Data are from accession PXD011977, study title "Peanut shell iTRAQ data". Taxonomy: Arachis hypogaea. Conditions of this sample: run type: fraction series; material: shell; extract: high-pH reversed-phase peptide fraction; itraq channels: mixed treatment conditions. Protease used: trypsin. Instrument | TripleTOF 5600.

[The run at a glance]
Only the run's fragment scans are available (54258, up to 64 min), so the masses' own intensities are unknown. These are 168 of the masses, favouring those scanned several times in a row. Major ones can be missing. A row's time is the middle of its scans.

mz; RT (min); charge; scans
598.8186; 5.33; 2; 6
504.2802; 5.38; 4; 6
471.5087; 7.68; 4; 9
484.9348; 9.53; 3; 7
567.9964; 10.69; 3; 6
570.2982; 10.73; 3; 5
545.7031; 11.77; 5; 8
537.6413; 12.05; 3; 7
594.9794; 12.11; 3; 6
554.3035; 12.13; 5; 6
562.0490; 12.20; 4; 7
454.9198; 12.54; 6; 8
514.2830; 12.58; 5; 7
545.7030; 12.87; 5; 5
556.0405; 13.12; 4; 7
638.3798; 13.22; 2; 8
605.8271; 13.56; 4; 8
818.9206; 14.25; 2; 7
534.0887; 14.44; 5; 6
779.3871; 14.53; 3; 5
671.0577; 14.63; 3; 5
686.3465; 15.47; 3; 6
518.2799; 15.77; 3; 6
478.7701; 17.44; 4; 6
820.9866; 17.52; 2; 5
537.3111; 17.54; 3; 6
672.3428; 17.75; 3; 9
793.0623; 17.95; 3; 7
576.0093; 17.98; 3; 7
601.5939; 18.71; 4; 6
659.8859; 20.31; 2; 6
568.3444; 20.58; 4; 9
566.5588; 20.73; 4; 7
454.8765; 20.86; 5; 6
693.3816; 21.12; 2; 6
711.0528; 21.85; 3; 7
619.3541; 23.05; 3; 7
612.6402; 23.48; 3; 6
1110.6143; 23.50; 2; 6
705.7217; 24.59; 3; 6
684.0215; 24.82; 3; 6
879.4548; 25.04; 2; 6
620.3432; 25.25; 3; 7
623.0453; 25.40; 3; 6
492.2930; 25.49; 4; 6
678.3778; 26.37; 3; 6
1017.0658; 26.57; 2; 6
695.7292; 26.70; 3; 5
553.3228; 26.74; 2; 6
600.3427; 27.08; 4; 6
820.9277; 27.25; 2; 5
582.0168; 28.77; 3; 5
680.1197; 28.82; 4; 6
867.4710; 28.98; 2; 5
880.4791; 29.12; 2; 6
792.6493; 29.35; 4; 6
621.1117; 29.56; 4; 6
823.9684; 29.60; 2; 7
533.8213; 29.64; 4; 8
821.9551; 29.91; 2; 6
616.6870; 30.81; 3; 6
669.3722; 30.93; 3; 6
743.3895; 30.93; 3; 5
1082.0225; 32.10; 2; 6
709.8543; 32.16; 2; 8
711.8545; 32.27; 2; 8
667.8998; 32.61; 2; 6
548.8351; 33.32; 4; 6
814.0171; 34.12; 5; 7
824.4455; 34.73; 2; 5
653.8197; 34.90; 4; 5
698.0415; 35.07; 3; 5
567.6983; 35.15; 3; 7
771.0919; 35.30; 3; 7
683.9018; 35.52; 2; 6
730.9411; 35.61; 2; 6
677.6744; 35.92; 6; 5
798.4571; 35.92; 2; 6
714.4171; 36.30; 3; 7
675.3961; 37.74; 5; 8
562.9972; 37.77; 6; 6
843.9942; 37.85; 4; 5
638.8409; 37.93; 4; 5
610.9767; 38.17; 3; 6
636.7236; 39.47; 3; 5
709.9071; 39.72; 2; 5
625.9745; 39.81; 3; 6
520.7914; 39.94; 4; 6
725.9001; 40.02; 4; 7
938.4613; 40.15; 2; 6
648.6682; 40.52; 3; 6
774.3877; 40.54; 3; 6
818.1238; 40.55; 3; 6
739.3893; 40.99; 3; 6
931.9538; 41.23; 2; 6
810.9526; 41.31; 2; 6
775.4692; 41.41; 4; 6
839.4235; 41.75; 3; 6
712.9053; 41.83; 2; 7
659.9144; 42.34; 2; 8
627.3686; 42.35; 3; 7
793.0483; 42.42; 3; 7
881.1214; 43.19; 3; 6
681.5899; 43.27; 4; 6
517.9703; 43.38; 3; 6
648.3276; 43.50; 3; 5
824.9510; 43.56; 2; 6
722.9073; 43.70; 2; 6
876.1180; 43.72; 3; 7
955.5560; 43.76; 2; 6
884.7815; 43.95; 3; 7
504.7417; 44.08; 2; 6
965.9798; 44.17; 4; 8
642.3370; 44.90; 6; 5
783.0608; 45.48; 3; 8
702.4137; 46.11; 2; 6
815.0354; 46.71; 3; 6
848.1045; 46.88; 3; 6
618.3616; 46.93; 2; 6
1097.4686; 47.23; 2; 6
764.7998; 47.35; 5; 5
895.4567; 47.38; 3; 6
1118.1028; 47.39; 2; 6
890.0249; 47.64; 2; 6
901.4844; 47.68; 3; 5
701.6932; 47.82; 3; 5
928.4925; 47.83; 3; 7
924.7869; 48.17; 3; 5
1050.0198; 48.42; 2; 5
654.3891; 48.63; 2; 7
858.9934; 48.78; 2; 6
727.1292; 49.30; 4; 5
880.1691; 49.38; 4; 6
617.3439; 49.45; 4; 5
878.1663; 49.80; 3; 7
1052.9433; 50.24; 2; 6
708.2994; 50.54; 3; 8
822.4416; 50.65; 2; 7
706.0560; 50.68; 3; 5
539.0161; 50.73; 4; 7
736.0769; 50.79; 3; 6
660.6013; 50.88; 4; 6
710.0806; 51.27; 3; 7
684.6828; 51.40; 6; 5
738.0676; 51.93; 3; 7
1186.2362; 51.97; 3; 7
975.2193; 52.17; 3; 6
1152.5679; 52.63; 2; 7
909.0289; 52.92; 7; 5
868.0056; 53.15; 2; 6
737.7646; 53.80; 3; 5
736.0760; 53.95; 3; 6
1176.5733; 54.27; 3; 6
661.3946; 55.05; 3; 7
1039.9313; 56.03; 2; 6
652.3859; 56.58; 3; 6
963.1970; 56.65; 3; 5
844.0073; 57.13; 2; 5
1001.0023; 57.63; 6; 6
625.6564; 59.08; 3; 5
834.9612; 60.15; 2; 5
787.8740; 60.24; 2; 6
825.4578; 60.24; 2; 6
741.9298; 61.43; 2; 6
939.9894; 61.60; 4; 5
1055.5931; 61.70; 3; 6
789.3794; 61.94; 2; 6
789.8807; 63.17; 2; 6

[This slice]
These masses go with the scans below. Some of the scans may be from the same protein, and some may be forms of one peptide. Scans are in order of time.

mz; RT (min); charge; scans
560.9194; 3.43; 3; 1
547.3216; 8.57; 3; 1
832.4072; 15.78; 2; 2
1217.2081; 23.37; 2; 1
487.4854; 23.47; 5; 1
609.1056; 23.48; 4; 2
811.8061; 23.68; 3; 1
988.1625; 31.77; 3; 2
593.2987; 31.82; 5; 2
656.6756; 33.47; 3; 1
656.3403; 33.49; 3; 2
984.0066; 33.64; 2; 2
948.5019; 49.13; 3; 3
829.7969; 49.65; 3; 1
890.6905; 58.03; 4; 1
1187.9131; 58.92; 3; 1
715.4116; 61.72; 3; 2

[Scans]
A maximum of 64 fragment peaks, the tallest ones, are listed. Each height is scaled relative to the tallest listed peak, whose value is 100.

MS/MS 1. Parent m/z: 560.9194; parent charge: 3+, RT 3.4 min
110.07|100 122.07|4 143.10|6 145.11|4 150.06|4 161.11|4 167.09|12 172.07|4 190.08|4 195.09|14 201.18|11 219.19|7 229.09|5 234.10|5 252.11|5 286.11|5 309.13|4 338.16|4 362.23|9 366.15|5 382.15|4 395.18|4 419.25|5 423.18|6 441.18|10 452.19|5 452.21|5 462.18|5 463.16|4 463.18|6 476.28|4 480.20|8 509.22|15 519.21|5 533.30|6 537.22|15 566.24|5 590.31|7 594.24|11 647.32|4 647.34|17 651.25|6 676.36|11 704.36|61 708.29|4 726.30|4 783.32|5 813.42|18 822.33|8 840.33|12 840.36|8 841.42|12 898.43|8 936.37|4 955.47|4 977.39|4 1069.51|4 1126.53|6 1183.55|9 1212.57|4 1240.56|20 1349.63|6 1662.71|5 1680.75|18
Candidate: [iTRAQ8plex]-DYSGGGGNGGGC[Carbamidomethyl]YR
Match confidence: 90%
Alternative assignments: none close
Protein: CCHC-type domain-containing protein (Ahy_A03g010162, A0A445DLQ9)
Labelled peaks:
y7	783.32
y8	840.33
b6	841.42
b7	898.43
b9	1069.51
b10	1126.53
b11	1183.55
precursor	1680.75

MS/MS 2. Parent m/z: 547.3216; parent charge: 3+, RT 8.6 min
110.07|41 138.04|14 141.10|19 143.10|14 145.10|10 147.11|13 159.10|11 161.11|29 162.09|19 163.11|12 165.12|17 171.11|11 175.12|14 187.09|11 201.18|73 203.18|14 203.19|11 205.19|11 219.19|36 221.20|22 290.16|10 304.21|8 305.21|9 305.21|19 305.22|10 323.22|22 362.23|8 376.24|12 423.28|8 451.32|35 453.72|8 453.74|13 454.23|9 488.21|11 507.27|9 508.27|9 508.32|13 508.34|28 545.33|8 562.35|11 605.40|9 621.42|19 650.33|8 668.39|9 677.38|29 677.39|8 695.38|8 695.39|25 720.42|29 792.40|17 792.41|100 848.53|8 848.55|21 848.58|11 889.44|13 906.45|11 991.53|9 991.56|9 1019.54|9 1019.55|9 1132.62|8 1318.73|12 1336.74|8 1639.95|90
Candidate: [iTRAQ8plex]-TRDN[Deamidated]NLLGK[iTRAQ8plex]
Match confidence: 98%
Alternative assignments: none close
Protein: Heat shock cognate 70 kDa protein (Ahy_B03g068396, A0A445A9Y6)
Labelled peaks:
y1	451.32
y2	508.34
y3	621.42
y5	848.55
b2	562.35
b3	677.39
b4	792.41
b5	906.45
b5²⁺	453.74
b6	1019.54
b7	1132.62
b2-NH3	545.33
b5-NH3	889.44
precursor	1639.95

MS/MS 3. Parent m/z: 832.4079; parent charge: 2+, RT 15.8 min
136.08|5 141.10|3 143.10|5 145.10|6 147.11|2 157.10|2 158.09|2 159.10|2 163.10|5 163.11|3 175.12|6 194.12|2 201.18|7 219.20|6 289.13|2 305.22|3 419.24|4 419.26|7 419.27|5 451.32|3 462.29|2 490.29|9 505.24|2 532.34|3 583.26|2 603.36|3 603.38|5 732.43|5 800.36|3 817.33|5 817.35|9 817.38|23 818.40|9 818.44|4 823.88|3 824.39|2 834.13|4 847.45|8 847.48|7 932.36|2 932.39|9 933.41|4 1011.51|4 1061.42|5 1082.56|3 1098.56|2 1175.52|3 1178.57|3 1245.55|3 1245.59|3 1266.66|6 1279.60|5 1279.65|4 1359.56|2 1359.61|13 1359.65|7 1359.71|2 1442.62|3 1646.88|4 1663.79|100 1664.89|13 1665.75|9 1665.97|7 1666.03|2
Candidate: [iTRAQ8plex]-NALEN[Deamidated]YAYNMR
Match confidence: 99%
Alternative assignments: none close
Protein: Heat shock cognate 70 kDa protein (Ahy_B03g068396, A0A445A9Y6)
Labelled peaks:
y1	175.12
y4	583.26
y6	817.35
y7	932.39
y8	1061.42
y10	1245.55
b1	419.26
b2	490.29
b3	603.38
b4	732.43
b5	847.45
y1-NH3	158.09
y2-NH3	289.13
a2	462.29
imm(Y)	136.08

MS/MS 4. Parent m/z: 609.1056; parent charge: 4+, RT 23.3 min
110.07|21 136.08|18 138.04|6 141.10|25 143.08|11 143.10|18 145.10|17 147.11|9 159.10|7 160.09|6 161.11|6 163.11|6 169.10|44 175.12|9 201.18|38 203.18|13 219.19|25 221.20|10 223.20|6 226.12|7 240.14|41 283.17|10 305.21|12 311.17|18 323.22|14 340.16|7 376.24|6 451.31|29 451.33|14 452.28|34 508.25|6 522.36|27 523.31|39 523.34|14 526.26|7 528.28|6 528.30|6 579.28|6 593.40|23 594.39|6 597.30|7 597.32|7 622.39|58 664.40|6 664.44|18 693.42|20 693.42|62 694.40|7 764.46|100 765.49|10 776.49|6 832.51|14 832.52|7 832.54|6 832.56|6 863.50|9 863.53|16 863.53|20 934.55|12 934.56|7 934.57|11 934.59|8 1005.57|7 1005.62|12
Candidate: [iTRAQ8plex]-FAVAAVAAPAAATGGAPAAAAK[iTRAQ8plex]
Match confidence: 99%
Alternative assignments: none close
Protein: 60S acidic ribosomal protein P0 (Ahy_B06g085769, A0A444YVI6)
Labelled peaks:
y1	451.31
y2	522.36
y3	593.40
y4	664.44
y6	832.52
b1	452.28
b2	523.31
b3	622.39
b4	693.42
b5	764.46
b6	863.53
b7	934.56
b8	1005.62
a3	594.39
internal AP-CO	141.10
internal AP	169.10
internal GAP	226.12
internal AAP	240.14
internal AAPA	311.17
whole tag	305.21

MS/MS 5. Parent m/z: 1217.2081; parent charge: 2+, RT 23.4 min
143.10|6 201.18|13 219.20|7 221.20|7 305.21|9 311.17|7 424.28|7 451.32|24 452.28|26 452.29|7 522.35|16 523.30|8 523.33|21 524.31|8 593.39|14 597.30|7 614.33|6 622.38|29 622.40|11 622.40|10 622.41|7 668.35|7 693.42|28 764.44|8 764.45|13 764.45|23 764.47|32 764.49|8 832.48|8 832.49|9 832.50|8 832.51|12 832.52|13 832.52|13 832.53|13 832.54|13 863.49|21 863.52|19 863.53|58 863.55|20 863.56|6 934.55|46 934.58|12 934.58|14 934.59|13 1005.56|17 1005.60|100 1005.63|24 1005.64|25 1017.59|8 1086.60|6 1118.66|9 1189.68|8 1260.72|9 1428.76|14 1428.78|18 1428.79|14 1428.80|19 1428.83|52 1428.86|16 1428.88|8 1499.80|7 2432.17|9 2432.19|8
Same neutral mass as scan 4, in a different charge state and at about the same time. Shared peaks include scan 4's b5, b6, b7, b8, y1, y2, y3 and y6.
Candidate: [iTRAQ8plex]-FAVAAVAAPAAATGGAPAAAAK[iTRAQ8plex]
Match confidence: 99%
Alternative assignments: none close
Protein: 60S acidic ribosomal protein P0 (Ahy_B06g085769, A0A444YVI6)
Labelled peaks:
y1	451.32
y2	522.35
y3	593.39
y6	832.52
y9	1017.59
y10	1118.66
y11	1189.68
y12	1260.72
y14	1428.80
b1	452.28
b2	523.33
b3	622.38
b4	693.42
b5	764.47
b6	863.53
b7	934.58
b8	1005.60
a1	424.28
internal AAPA	311.17

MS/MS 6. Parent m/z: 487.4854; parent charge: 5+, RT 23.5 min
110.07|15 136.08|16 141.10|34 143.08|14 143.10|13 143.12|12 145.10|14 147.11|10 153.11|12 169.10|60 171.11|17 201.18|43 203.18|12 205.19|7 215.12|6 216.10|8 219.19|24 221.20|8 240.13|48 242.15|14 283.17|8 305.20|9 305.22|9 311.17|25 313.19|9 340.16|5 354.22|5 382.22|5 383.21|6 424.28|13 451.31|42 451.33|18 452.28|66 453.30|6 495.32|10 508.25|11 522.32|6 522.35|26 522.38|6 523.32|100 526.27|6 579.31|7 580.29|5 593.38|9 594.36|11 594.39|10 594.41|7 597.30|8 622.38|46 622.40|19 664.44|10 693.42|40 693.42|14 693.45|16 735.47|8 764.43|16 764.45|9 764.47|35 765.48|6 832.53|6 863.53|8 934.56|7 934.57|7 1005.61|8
The same neutral mass as scan 4, at another charge and at about the same time. Recurring here: that scan's b6, b7, b8, y1, y2, y3, y4 and y6.
Candidate: [iTRAQ8plex]-FAVAAVAAPAAATGGAPAAAAK[iTRAQ8plex]
Match confidence: 99%
Alternative assignments: none close
Protein: 60S acidic ribosomal protein P0 (Ahy_B06g085769, A0A444YVI6)
Labelled peaks:
y1	451.31
y2	522.35
y3	593.38
y4	664.44
y5	735.47
y6	832.53
b1	452.28
b2	523.32
b3	622.38
b4	693.42
b5	764.47
b6	863.53
b7	934.57
b8	1005.61
a1	424.28
a2	495.32
a3	594.39
internal TGG	216.10
internal AAP	240.13
internal AVA	242.15
internal AAPA	311.17
internal AVAA	313.19

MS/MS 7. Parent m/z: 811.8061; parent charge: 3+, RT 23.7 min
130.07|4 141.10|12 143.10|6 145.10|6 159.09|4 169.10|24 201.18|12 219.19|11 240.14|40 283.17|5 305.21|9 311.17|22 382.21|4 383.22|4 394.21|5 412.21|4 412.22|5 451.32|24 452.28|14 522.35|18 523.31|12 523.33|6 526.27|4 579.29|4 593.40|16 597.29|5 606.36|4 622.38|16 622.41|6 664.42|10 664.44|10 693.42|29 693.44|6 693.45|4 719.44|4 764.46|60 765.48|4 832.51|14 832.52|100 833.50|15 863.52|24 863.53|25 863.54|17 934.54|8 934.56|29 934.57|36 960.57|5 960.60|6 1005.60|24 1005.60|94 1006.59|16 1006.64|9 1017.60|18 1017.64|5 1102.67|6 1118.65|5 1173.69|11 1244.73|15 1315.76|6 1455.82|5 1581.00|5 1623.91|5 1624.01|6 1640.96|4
Same neutral mass as scan 4, at another charge and at about the same time. Recurring here: that scan's b6, b7, b8, y1, y2, y3, y4 and y6.
Candidate: [iTRAQ8plex]-FAVAAVAAPAAATGGAPAAAAK[iTRAQ8plex]
Match confidence: 99%
Alternative assignments: none close
Protein: 60S acidic ribosomal protein P0 (Ahy_B06g085769, A0A444YVI6)
Labelled peaks:
y1	451.32
y2	522.35
y3	593.40
y4	664.44
y6	832.52
y8	960.57
y9	1017.60
y10	1118.65
b1	452.28
b2	523.31
b3	622.38
b4	693.42
b5	764.46
b6	863.53
b7	934.57
b8	1005.60
b9	1102.67
b10	1173.69
b11	1244.73
b12	1315.76
b14-H2O	1455.82
internal AP-CO	141.10
internal AP	169.10
internal AAP	240.14
whole tag	305.21

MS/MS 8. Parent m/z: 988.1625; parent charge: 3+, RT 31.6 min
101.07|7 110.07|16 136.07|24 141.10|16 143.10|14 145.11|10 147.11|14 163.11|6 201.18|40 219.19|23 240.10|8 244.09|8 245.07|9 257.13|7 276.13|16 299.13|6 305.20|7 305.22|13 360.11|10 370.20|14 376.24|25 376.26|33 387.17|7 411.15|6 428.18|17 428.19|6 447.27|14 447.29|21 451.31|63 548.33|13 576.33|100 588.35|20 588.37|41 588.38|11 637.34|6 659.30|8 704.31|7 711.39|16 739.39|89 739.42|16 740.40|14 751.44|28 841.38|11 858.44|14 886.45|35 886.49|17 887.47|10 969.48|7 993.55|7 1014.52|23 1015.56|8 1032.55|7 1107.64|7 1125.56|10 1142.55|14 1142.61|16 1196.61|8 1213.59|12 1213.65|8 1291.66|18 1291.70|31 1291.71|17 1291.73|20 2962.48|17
Candidate: [iTRAQ8plex]-AAEYFQQAVDEDPSNELYHK[iTRAQ8plex]
Match confidence: 99%
Alternative assignments: none close
Protein: Mitochondrial import receptor subunit TOM20 (Ahy_B10g106081, A0A444X9R9)
Labelled peaks:
y1	451.31
y2	588.38
y3	751.44
y5	993.55
y8	1291.70
b1	376.26
b2	447.29
b3	576.33
b4	739.39
b5	886.45
b6	1014.52
y8-H2O²⁺	637.34
b7-NH3	1125.56
b8-NH3	1196.61
a3	548.33
a4	711.39
precursor	2962.48
internal NE	244.09
internal QQ	257.13
internal FQ	276.13
internal PSNE	428.18
imm(Q)	101.07
imm(H)	110.07
imm(Y)	136.07

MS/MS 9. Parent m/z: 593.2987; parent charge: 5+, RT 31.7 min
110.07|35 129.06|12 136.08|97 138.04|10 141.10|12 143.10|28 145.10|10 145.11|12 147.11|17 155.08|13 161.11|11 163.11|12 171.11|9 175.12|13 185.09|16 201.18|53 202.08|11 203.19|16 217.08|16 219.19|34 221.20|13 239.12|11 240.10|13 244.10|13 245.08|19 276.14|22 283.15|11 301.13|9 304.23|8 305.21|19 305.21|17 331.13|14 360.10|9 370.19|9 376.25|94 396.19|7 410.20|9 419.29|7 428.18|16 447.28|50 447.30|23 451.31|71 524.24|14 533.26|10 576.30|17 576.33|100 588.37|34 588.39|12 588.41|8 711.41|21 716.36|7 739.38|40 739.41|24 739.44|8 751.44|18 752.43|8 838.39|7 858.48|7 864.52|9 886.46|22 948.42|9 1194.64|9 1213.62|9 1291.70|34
Same neutral mass as scan 8, in a different charge state and at about the same time. Recurring here: scan 8's b2, b3, b4, b5, y1, y2, y3 and y8.
Candidate: [iTRAQ8plex]-AAEYFQQAVDEDPSNELYHK[iTRAQ8plex]
Match confidence: 99%
Alternative assignments: none close
Protein: Mitochondrial import receptor subunit TOM20 (Ahy_B10g106081, A0A444X9R9)
Labelled peaks:
y1	451.31
y2	588.37
y3	751.44
y4	864.52
y7	1194.64
y8	1291.70
b1	376.25
b2	447.28
b3	576.33
b4	739.38
b5	886.46
b8	1213.62
a2	419.29
internal AV	171.11
internal PS	185.09
internal SN	202.08
internal NE	244.10
internal YH	301.13
internal SNE	331.13
internal DED	360.10
imm(H)	110.07
imm(Y)	136.08
whole tag	305.21

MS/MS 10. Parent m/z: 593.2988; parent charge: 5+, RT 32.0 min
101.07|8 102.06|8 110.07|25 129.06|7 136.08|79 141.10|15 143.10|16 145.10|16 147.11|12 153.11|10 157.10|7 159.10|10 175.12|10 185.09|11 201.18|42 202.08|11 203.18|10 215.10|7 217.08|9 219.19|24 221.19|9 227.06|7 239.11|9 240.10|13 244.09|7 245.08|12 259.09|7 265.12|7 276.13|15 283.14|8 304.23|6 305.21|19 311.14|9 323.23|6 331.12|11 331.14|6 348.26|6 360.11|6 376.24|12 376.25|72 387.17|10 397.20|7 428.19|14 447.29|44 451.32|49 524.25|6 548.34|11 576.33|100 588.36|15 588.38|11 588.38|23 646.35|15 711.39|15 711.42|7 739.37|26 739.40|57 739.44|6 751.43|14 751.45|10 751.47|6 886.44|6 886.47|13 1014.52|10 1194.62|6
Same precursor as scan 9 and at about the same time. Recurring here: scan 9's b1, b2, b3, b5, y1, y2 and y3.
Candidate: [iTRAQ8plex]-AAEYFQQAVDEDPSNELYHK[iTRAQ8plex]
Match confidence: 99%
Alternative assignments: none close
Protein: Mitochondrial import receptor subunit TOM20 (Ahy_B10g106081, A0A444X9R9)
Labelled peaks:
y1	451.32
y2	588.38
y3	751.43
y8²⁺	646.35
b1	376.25
b2	447.29
b3	576.33
b4	739.40
b5	886.47
b6	1014.52
a1	348.26
a3	548.34
internal PS-CO	157.10
internal PS	185.09
internal SN	202.08
internal VD	215.10
internal DE-H2O	227.06
internal NE	244.09
internal DE	245.08
internal FQ	276.13
internal YF	311.14
internal SNE	331.12
internal DED	360.11
imm(Q)	101.07
imm(E)	102.06
imm(H)	110.07
imm(Y)	136.08
whole tag	305.21

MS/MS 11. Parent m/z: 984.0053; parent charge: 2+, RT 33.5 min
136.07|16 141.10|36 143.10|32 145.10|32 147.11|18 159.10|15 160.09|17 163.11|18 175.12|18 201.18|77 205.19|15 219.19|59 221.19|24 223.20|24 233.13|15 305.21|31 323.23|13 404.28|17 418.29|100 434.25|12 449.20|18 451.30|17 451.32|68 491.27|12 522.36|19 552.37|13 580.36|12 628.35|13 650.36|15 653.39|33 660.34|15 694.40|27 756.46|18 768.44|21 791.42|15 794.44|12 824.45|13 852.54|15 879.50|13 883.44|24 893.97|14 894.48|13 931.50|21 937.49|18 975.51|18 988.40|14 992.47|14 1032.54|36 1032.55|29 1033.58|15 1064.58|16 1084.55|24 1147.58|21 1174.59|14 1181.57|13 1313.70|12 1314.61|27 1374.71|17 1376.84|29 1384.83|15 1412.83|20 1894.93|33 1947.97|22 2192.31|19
Candidate: [iTRAQ8plex]-LFEENFDDMAK[iTRAQ8plex]
Match confidence: 99%
Alternative assignments: none close
Protein: PWWP domain-containing protein (Ahy_B05g074535, A0A444YZ68)
Labelled peaks:
y1	451.32
y2	522.36
y3	653.39
y5	883.44
b1	418.29
b3	694.40
b5	937.49
b6	1084.55
b8	1314.61
b7-H2O	1181.57

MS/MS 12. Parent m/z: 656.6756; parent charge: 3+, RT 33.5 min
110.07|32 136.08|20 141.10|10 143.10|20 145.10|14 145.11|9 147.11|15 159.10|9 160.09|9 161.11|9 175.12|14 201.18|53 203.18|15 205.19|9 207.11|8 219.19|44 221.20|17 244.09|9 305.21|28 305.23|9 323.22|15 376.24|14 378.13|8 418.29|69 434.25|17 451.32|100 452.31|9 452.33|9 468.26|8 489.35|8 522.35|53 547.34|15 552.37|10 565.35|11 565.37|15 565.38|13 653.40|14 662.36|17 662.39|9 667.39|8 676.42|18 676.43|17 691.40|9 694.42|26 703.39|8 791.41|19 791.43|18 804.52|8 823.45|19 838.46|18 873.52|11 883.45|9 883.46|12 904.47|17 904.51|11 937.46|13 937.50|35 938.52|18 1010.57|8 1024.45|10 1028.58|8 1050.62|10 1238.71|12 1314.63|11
Candidate: [iTRAQ8plex]-LFEENFDDMAK[iTRAQ8plex] via the M+1 peak
Match confidence: 99%
Alternative assignments: none close
Protein: PWWP domain-containing protein (Ahy_B05g074535, A0A444YZ68)
Labelled peaks:
y1	451.32
y2	522.35
y3	653.40
y5	883.45
b1	418.29
b2	565.37
b3	694.42
b4	823.45
b5	937.50
b8	1314.63

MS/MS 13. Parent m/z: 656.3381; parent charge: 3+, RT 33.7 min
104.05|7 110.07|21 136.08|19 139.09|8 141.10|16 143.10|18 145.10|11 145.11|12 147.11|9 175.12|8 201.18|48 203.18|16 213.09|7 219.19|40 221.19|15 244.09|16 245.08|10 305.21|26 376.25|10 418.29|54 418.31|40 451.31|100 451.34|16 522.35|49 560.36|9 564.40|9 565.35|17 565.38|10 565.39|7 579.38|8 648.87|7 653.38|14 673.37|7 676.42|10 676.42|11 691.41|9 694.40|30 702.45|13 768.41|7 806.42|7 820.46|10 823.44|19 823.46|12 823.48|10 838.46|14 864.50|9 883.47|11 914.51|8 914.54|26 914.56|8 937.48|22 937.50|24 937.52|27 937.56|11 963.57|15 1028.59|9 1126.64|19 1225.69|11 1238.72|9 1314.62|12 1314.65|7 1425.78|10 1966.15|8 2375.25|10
Same neutral mass as scan 11, at another charge and at about the same time. The peaks in common include that scan's b1, b3, b5, b8, y1 and y2.
Candidate: [iTRAQ8plex]-LFEENFDDMAK[iTRAQ8plex]
Match confidence: 99%
Alternative assignments: none close
Protein: PWWP domain-containing protein (Ahy_B05g074535, A0A444YZ68)
Labelled peaks:
y1	451.31
y2	522.35
y5	883.47
b1	418.29
b2	565.38
b3	694.40
b4	823.46
b5	937.50
b8	1314.62
imm(M)	104.05

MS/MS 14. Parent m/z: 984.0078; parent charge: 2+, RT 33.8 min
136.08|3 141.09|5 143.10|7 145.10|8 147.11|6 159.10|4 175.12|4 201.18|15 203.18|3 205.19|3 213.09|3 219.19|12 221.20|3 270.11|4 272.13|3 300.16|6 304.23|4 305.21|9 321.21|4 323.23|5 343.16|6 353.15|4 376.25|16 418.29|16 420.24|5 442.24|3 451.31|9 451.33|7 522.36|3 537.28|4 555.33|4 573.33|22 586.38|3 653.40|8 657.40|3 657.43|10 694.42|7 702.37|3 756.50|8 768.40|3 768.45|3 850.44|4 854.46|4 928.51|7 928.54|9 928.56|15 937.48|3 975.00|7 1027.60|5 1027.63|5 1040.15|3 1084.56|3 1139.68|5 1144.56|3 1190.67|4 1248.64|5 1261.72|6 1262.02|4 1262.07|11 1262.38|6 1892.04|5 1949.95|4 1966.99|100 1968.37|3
The same precursor as scan 11 and at about the same time. Recurring here: scan 11's b1, b3, b5, b6, y1, y2 and y3.
Candidate: [iTRAQ8plex]-LFEENFDDMAK[iTRAQ8plex]
Match confidence: 90%
Alternative assignments: none close
Protein: PWWP domain-containing protein (Ahy_B05g074535, A0A444YZ68)
Labelled peaks:
y1	451.33
y2	522.36
y3	653.40
y4	768.45
y5²⁺	442.24
y7	1144.56
b1	418.29
b3	694.42
b5	937.48
b6	1084.56
precursor-H2O²⁺	975.00

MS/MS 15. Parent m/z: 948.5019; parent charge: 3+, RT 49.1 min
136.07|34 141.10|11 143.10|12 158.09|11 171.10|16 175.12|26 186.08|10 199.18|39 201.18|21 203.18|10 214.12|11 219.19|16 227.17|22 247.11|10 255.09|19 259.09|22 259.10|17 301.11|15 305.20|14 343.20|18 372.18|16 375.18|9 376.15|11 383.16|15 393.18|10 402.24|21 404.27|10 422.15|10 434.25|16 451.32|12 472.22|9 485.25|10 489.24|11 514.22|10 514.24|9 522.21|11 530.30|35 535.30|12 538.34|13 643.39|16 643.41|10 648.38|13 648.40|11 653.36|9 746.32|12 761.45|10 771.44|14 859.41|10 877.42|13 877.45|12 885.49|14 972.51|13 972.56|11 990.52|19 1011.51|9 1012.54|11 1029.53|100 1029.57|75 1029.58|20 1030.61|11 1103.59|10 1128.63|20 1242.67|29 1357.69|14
Candidate: LLEEYTQILVVNADNVGSNQLQNIR
Match confidence: 99%
Alternative assignments: none close
Protein: 60S acidic ribosomal protein P0 (Ahy_B06g085769, A0A444YVI6)
Labelled peaks:
y1	175.12
y3	402.24
y4	530.30
y5	643.39
y6	771.44
y7	885.49
y8	972.51
y9	1029.53
y10	1128.63
y11	1242.67
y12	1357.69
b2	227.17
b4	485.25
b7	877.42
b8	990.52
b9	1103.59
y1-NH3	158.09
y9-H2O	1011.51
b7-H2O	859.41
a2	199.18
internal NA	186.08
internal VN	214.12
internal EE	259.09
internal GSN	259.10
internal NAD	301.11
internal TQI	343.20
internal LEE	372.18
internal EEY	422.15
internal EYTQ	522.21
imm(Y)	136.07

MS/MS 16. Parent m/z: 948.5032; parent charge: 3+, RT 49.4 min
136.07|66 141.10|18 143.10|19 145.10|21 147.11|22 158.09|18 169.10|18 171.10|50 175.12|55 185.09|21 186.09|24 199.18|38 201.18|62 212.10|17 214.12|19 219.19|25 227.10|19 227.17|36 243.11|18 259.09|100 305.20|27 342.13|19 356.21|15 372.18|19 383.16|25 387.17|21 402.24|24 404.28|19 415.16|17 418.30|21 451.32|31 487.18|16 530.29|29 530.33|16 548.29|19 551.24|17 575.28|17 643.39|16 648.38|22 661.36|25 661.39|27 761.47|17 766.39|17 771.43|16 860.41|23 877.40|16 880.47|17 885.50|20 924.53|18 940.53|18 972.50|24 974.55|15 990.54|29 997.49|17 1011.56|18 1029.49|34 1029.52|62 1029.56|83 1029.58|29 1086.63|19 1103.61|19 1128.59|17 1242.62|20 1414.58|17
Same precursor as scan 15 and at about the same time. Shared peaks include that scan's b2, b9, y1, y3, y5 and y7.
Candidate: LLEEYTQILVVNADNVGSNQLQNIR
Match confidence: 65%
Alternative assignments: none close
Protein: 60S acidic ribosomal protein P0 (Ahy_B06g085769, A0A444YVI6), if the peptide is right
Labelled peaks:
y1	175.12
y3	402.24
y5	643.39
y7	885.50
y9	1029.56
b2	227.17
b3	356.21
b9	1103.61
b7-NH3	860.41
b8-H2O	972.50
a2	199.18
imm(Y)	136.07

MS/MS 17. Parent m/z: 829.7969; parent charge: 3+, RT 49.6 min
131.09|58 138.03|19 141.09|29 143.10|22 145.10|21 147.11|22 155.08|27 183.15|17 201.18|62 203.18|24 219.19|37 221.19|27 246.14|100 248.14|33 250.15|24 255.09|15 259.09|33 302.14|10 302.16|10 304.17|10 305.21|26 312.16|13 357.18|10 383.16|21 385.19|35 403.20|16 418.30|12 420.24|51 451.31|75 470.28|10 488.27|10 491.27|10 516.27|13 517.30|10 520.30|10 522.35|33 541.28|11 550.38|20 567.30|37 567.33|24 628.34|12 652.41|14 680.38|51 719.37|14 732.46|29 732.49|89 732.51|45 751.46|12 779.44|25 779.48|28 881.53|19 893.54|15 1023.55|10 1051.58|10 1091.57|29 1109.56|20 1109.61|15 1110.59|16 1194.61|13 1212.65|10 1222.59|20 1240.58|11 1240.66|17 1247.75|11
Candidate: [iTRAQ8plex]-DFLVNESMPGFTLPLAK[iTRAQ8plex]
Match confidence: 99%
Alternative assignments: none close
Protein: PWWP domain-containing protein (Ahy_B05g074535, A0A444YZ68)
Labelled peaks:
y1	451.31
y2	522.35
y4	732.49
y9	1247.75
b1	420.24
b2	567.30
b3	680.38
b4	779.44
b7	1109.56
b7-H2O	1091.57
b8-H2O	1222.59
a3	652.41
a4	751.46
internal PGFT	403.20
whole tag	305.21

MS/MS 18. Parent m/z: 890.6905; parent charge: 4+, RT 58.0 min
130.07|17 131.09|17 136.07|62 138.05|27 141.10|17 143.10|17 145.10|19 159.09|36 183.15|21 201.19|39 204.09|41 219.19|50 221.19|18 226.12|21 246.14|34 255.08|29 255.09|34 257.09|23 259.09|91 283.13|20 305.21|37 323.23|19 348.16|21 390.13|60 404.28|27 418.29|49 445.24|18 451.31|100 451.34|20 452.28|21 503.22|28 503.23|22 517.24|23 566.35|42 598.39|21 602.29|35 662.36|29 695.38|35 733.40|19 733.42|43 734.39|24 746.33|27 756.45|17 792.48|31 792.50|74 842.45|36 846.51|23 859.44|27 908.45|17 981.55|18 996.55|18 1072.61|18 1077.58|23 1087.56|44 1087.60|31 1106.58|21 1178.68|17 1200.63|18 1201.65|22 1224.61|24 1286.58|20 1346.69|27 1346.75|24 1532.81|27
Candidate: [iTRAQ8plex]-IEDAIDGSIQWLDSNQLAEADEFEDK[iTRAQ8plex]
Match confidence: 90%
Alternative assignments: none close
Protein: a variant or close relative of Heat shock cognate 70 kDa protein (Ahy_B03g068396, A0A445A9Y6)
Labelled peaks:
y1	451.31
y3	695.38
y4	842.45
y8	1286.58
b1	418.29
b3	662.36
b4	733.40
b10	1346.69
b11	1532.81
b8-H2O	1087.56
b9-H2O	1200.63
imm(W)	159.09

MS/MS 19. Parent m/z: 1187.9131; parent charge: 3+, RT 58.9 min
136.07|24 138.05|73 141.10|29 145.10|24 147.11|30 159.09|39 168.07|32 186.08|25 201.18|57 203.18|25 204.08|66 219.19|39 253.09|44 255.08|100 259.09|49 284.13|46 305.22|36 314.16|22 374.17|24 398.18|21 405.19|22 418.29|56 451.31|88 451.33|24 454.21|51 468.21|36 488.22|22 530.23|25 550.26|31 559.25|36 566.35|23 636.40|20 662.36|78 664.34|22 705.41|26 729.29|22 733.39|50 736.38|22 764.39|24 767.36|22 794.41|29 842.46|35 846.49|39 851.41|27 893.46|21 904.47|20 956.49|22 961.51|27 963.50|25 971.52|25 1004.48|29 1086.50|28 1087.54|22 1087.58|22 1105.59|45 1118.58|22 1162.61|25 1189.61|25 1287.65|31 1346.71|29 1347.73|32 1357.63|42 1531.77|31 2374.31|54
Candidate: [iTRAQ8plex]-IEDAIDGSIQWLDSN[Deamidated]QLAEADEFEDK[iTRAQ8plex] via the M+1 peak
Match confidence: 65%
Alternative assignments: [iTRAQ8plex]-IEDAIDGSIQWLDSNQ[Deamidated]LAEADEFEDK[iTRAQ8plex] via the M+1 peak (10%); [iTRAQ8plex]-IEDAIDGSIQWLDSN[Deamidated]Q[Deamidated]LAEADEFEDK[iTRAQ8plex] (10%)
Deamidation and a 13C precursor both add about 1 Da.
Protein: a variant or close relative of Heat shock cognate 70 kDa protein (Ahy_B03g068396, A0A445A9Y6)
Labelled peaks, assuming the first:
y1	451.31
y2	566.35
y4	842.46
y9	1357.63
b1	418.29
b3	662.36
b4	733.39
b5	846.49
b6	961.51
b10	1346.71
b8-H2O	1087.54
a4	705.41
imm(W)	159.09

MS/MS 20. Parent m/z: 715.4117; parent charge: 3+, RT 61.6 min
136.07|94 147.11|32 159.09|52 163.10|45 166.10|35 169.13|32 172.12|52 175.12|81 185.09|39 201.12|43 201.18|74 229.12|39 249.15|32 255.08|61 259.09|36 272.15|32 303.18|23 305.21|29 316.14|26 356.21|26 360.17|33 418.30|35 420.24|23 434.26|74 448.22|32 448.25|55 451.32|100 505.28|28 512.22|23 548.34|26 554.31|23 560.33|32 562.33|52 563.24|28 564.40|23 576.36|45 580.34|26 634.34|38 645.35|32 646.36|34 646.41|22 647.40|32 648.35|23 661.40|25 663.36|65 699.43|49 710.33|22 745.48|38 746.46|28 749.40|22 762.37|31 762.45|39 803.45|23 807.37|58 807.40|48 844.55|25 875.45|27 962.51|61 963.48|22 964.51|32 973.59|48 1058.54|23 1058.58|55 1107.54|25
Candidate: [iTRAQ8plex]-LVEVVEIPVIDMLQSR
Match confidence: 90%
Alternative assignments: none close
Protein: Fe2OG dioxygenase domain-containing protein (Ahy_B10g106454, A0A444XAW7)
Labelled peaks:
y1	175.12
y5	634.34
y9	1058.58
b1	418.30
b3	646.41
b4	745.48
b5	844.55
b6	973.59

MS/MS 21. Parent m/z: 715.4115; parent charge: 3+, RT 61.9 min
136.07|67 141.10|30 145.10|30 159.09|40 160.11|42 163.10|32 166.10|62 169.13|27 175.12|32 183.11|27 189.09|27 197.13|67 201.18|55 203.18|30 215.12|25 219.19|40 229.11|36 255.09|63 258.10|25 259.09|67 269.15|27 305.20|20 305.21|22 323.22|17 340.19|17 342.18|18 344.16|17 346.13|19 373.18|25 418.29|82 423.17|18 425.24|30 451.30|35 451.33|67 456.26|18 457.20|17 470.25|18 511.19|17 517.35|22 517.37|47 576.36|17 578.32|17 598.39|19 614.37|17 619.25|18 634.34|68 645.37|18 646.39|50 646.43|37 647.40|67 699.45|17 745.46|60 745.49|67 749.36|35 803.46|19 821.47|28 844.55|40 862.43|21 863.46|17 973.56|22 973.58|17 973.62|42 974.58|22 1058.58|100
Same precursor as scan 20 and at about the same time. Shared peaks include scan 20's b1, b5, b6, y1, y5 and y9.
Candidate: [iTRAQ8plex]-LVEVVEIPVIDMLQSR
Match confidence: 99%
Alternative assignments: none close
Protein: Fe2OG dioxygenase domain-containing protein (Ahy_B10g106454, A0A444XAW7)
Labelled peaks:
y1	175.12
y5	634.34
y6	749.36
y7	862.43
y9	1058.58
b1	418.29
b2	517.37
b4	745.46
b5	844.55
b6	973.58
y3-NH3	373.18
internal PVID	425.24

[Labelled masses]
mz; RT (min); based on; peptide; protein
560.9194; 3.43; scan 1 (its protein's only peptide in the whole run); [iTRAQ8plex]-DYSGGGGNGGGC[Carbamidomethyl]YR; CCHC-type domain-containing protein (A0A445DLQ9) (rests on one peptide)
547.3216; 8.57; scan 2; [iTRAQ8plex]-TRDN[Deamidated]NLLGK[iTRAQ8plex]; Heat shock cognate 70 kDa protein (A0A445A9Y6)
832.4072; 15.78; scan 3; [iTRAQ8plex]-NALEN[Deamidated]YAYNMR; Heat shock cognate 70 kDa protein (A0A445A9Y6)
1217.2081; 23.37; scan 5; [iTRAQ8plex]-FAVAAVAAPAAATGGAPAAAAK[iTRAQ8plex]; 60S acidic ribosomal protein P0 (A0A444YVI6)
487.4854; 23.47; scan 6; [iTRAQ8plex]-FAVAAVAAPAAATGGAPAAAAK[iTRAQ8plex]; 60S acidic ribosomal protein P0 (A0A444YVI6)
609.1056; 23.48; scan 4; [iTRAQ8plex]-FAVAAVAAPAAATGGAPAAAAK[iTRAQ8plex]; 60S acidic ribosomal protein P0 (A0A444YVI6)
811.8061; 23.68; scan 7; [iTRAQ8plex]-FAVAAVAAPAAATGGAPAAAAK[iTRAQ8plex]; 60S acidic ribosomal protein P0 (A0A444YVI6)
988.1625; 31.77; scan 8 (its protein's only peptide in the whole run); [iTRAQ8plex]-AAEYFQQAVDEDPSNELYHK[iTRAQ8plex]; Mitochondrial import receptor subunit TOM20 (A0A444X9R9) (rests on one peptide)
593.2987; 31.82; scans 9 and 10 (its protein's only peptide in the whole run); [iTRAQ8plex]-AAEYFQQAVDEDPSNELYHK[iTRAQ8plex]; Mitochondrial import receptor subunit TOM20 (A0A444X9R9) (rests on one peptide)
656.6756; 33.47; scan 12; [iTRAQ8plex]-LFEENFDDMAK[iTRAQ8plex] via the M+1 peak; PWWP domain-containing protein (A0A444YZ68)
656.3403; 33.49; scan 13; [iTRAQ8plex]-LFEENFDDMAK[iTRAQ8plex]; PWWP domain-containing protein (A0A444YZ68)
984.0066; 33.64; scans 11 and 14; [iTRAQ8plex]-LFEENFDDMAK[iTRAQ8plex]; PWWP domain-containing protein (A0A444YZ68)
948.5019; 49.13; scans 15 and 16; LLEEYTQILVVNADNVGSNQLQNIR; 60S acidic ribosomal protein P0 (A0A444YVI6)
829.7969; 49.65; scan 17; [iTRAQ8plex]-DFLVNESMPGFTLPLAK[iTRAQ8plex]; PWWP domain-containing protein (A0A444YZ68)
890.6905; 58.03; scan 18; [iTRAQ8plex]-IEDAIDGSIQWLDSNQLAEADEFEDK[iTRAQ8plex]; a variant or close relative of Heat shock cognate 70 kDa protein (A0A445A9Y6)
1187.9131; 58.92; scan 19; [iTRAQ8plex]-IEDAIDGSIQWLDSN[Deamidated]QLAEADEFEDK[iTRAQ8plex] via the M+1 peak (uncertain); a variant or close relative of Heat shock cognate 70 kDa protein (A0A445A9Y6)
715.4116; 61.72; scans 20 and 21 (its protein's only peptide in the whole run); [iTRAQ8plex]-LVEVVEIPVIDMLQSR; Fe2OG dioxygenase domain-containing protein (A0A444XAW7) (rests on one peptide)

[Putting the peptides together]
- Scans 2, 3, 18 and 19: 3 peptides of Heat shock cognate 70 kDa protein (Ahy_B03g068396, A0A445A9Y6) or of its close relatives.
- Scans 4, 5, 6, 7 and 15: 2 peptides of 60S acidic ribosomal protein P0 (Ahy_B06g085769, A0A444YVI6). These scans cover residues 21-45 and 278-299 of its 321 residues. Scan 16 may belong here too.
- Scans 11, 12, 13, 14 and 17: 2 peptides of PWWP domain-containing protein (Ahy_B05g074535, A0A444YZ68). These scans cover residues 243-253 and 282-298 of its 889 residues.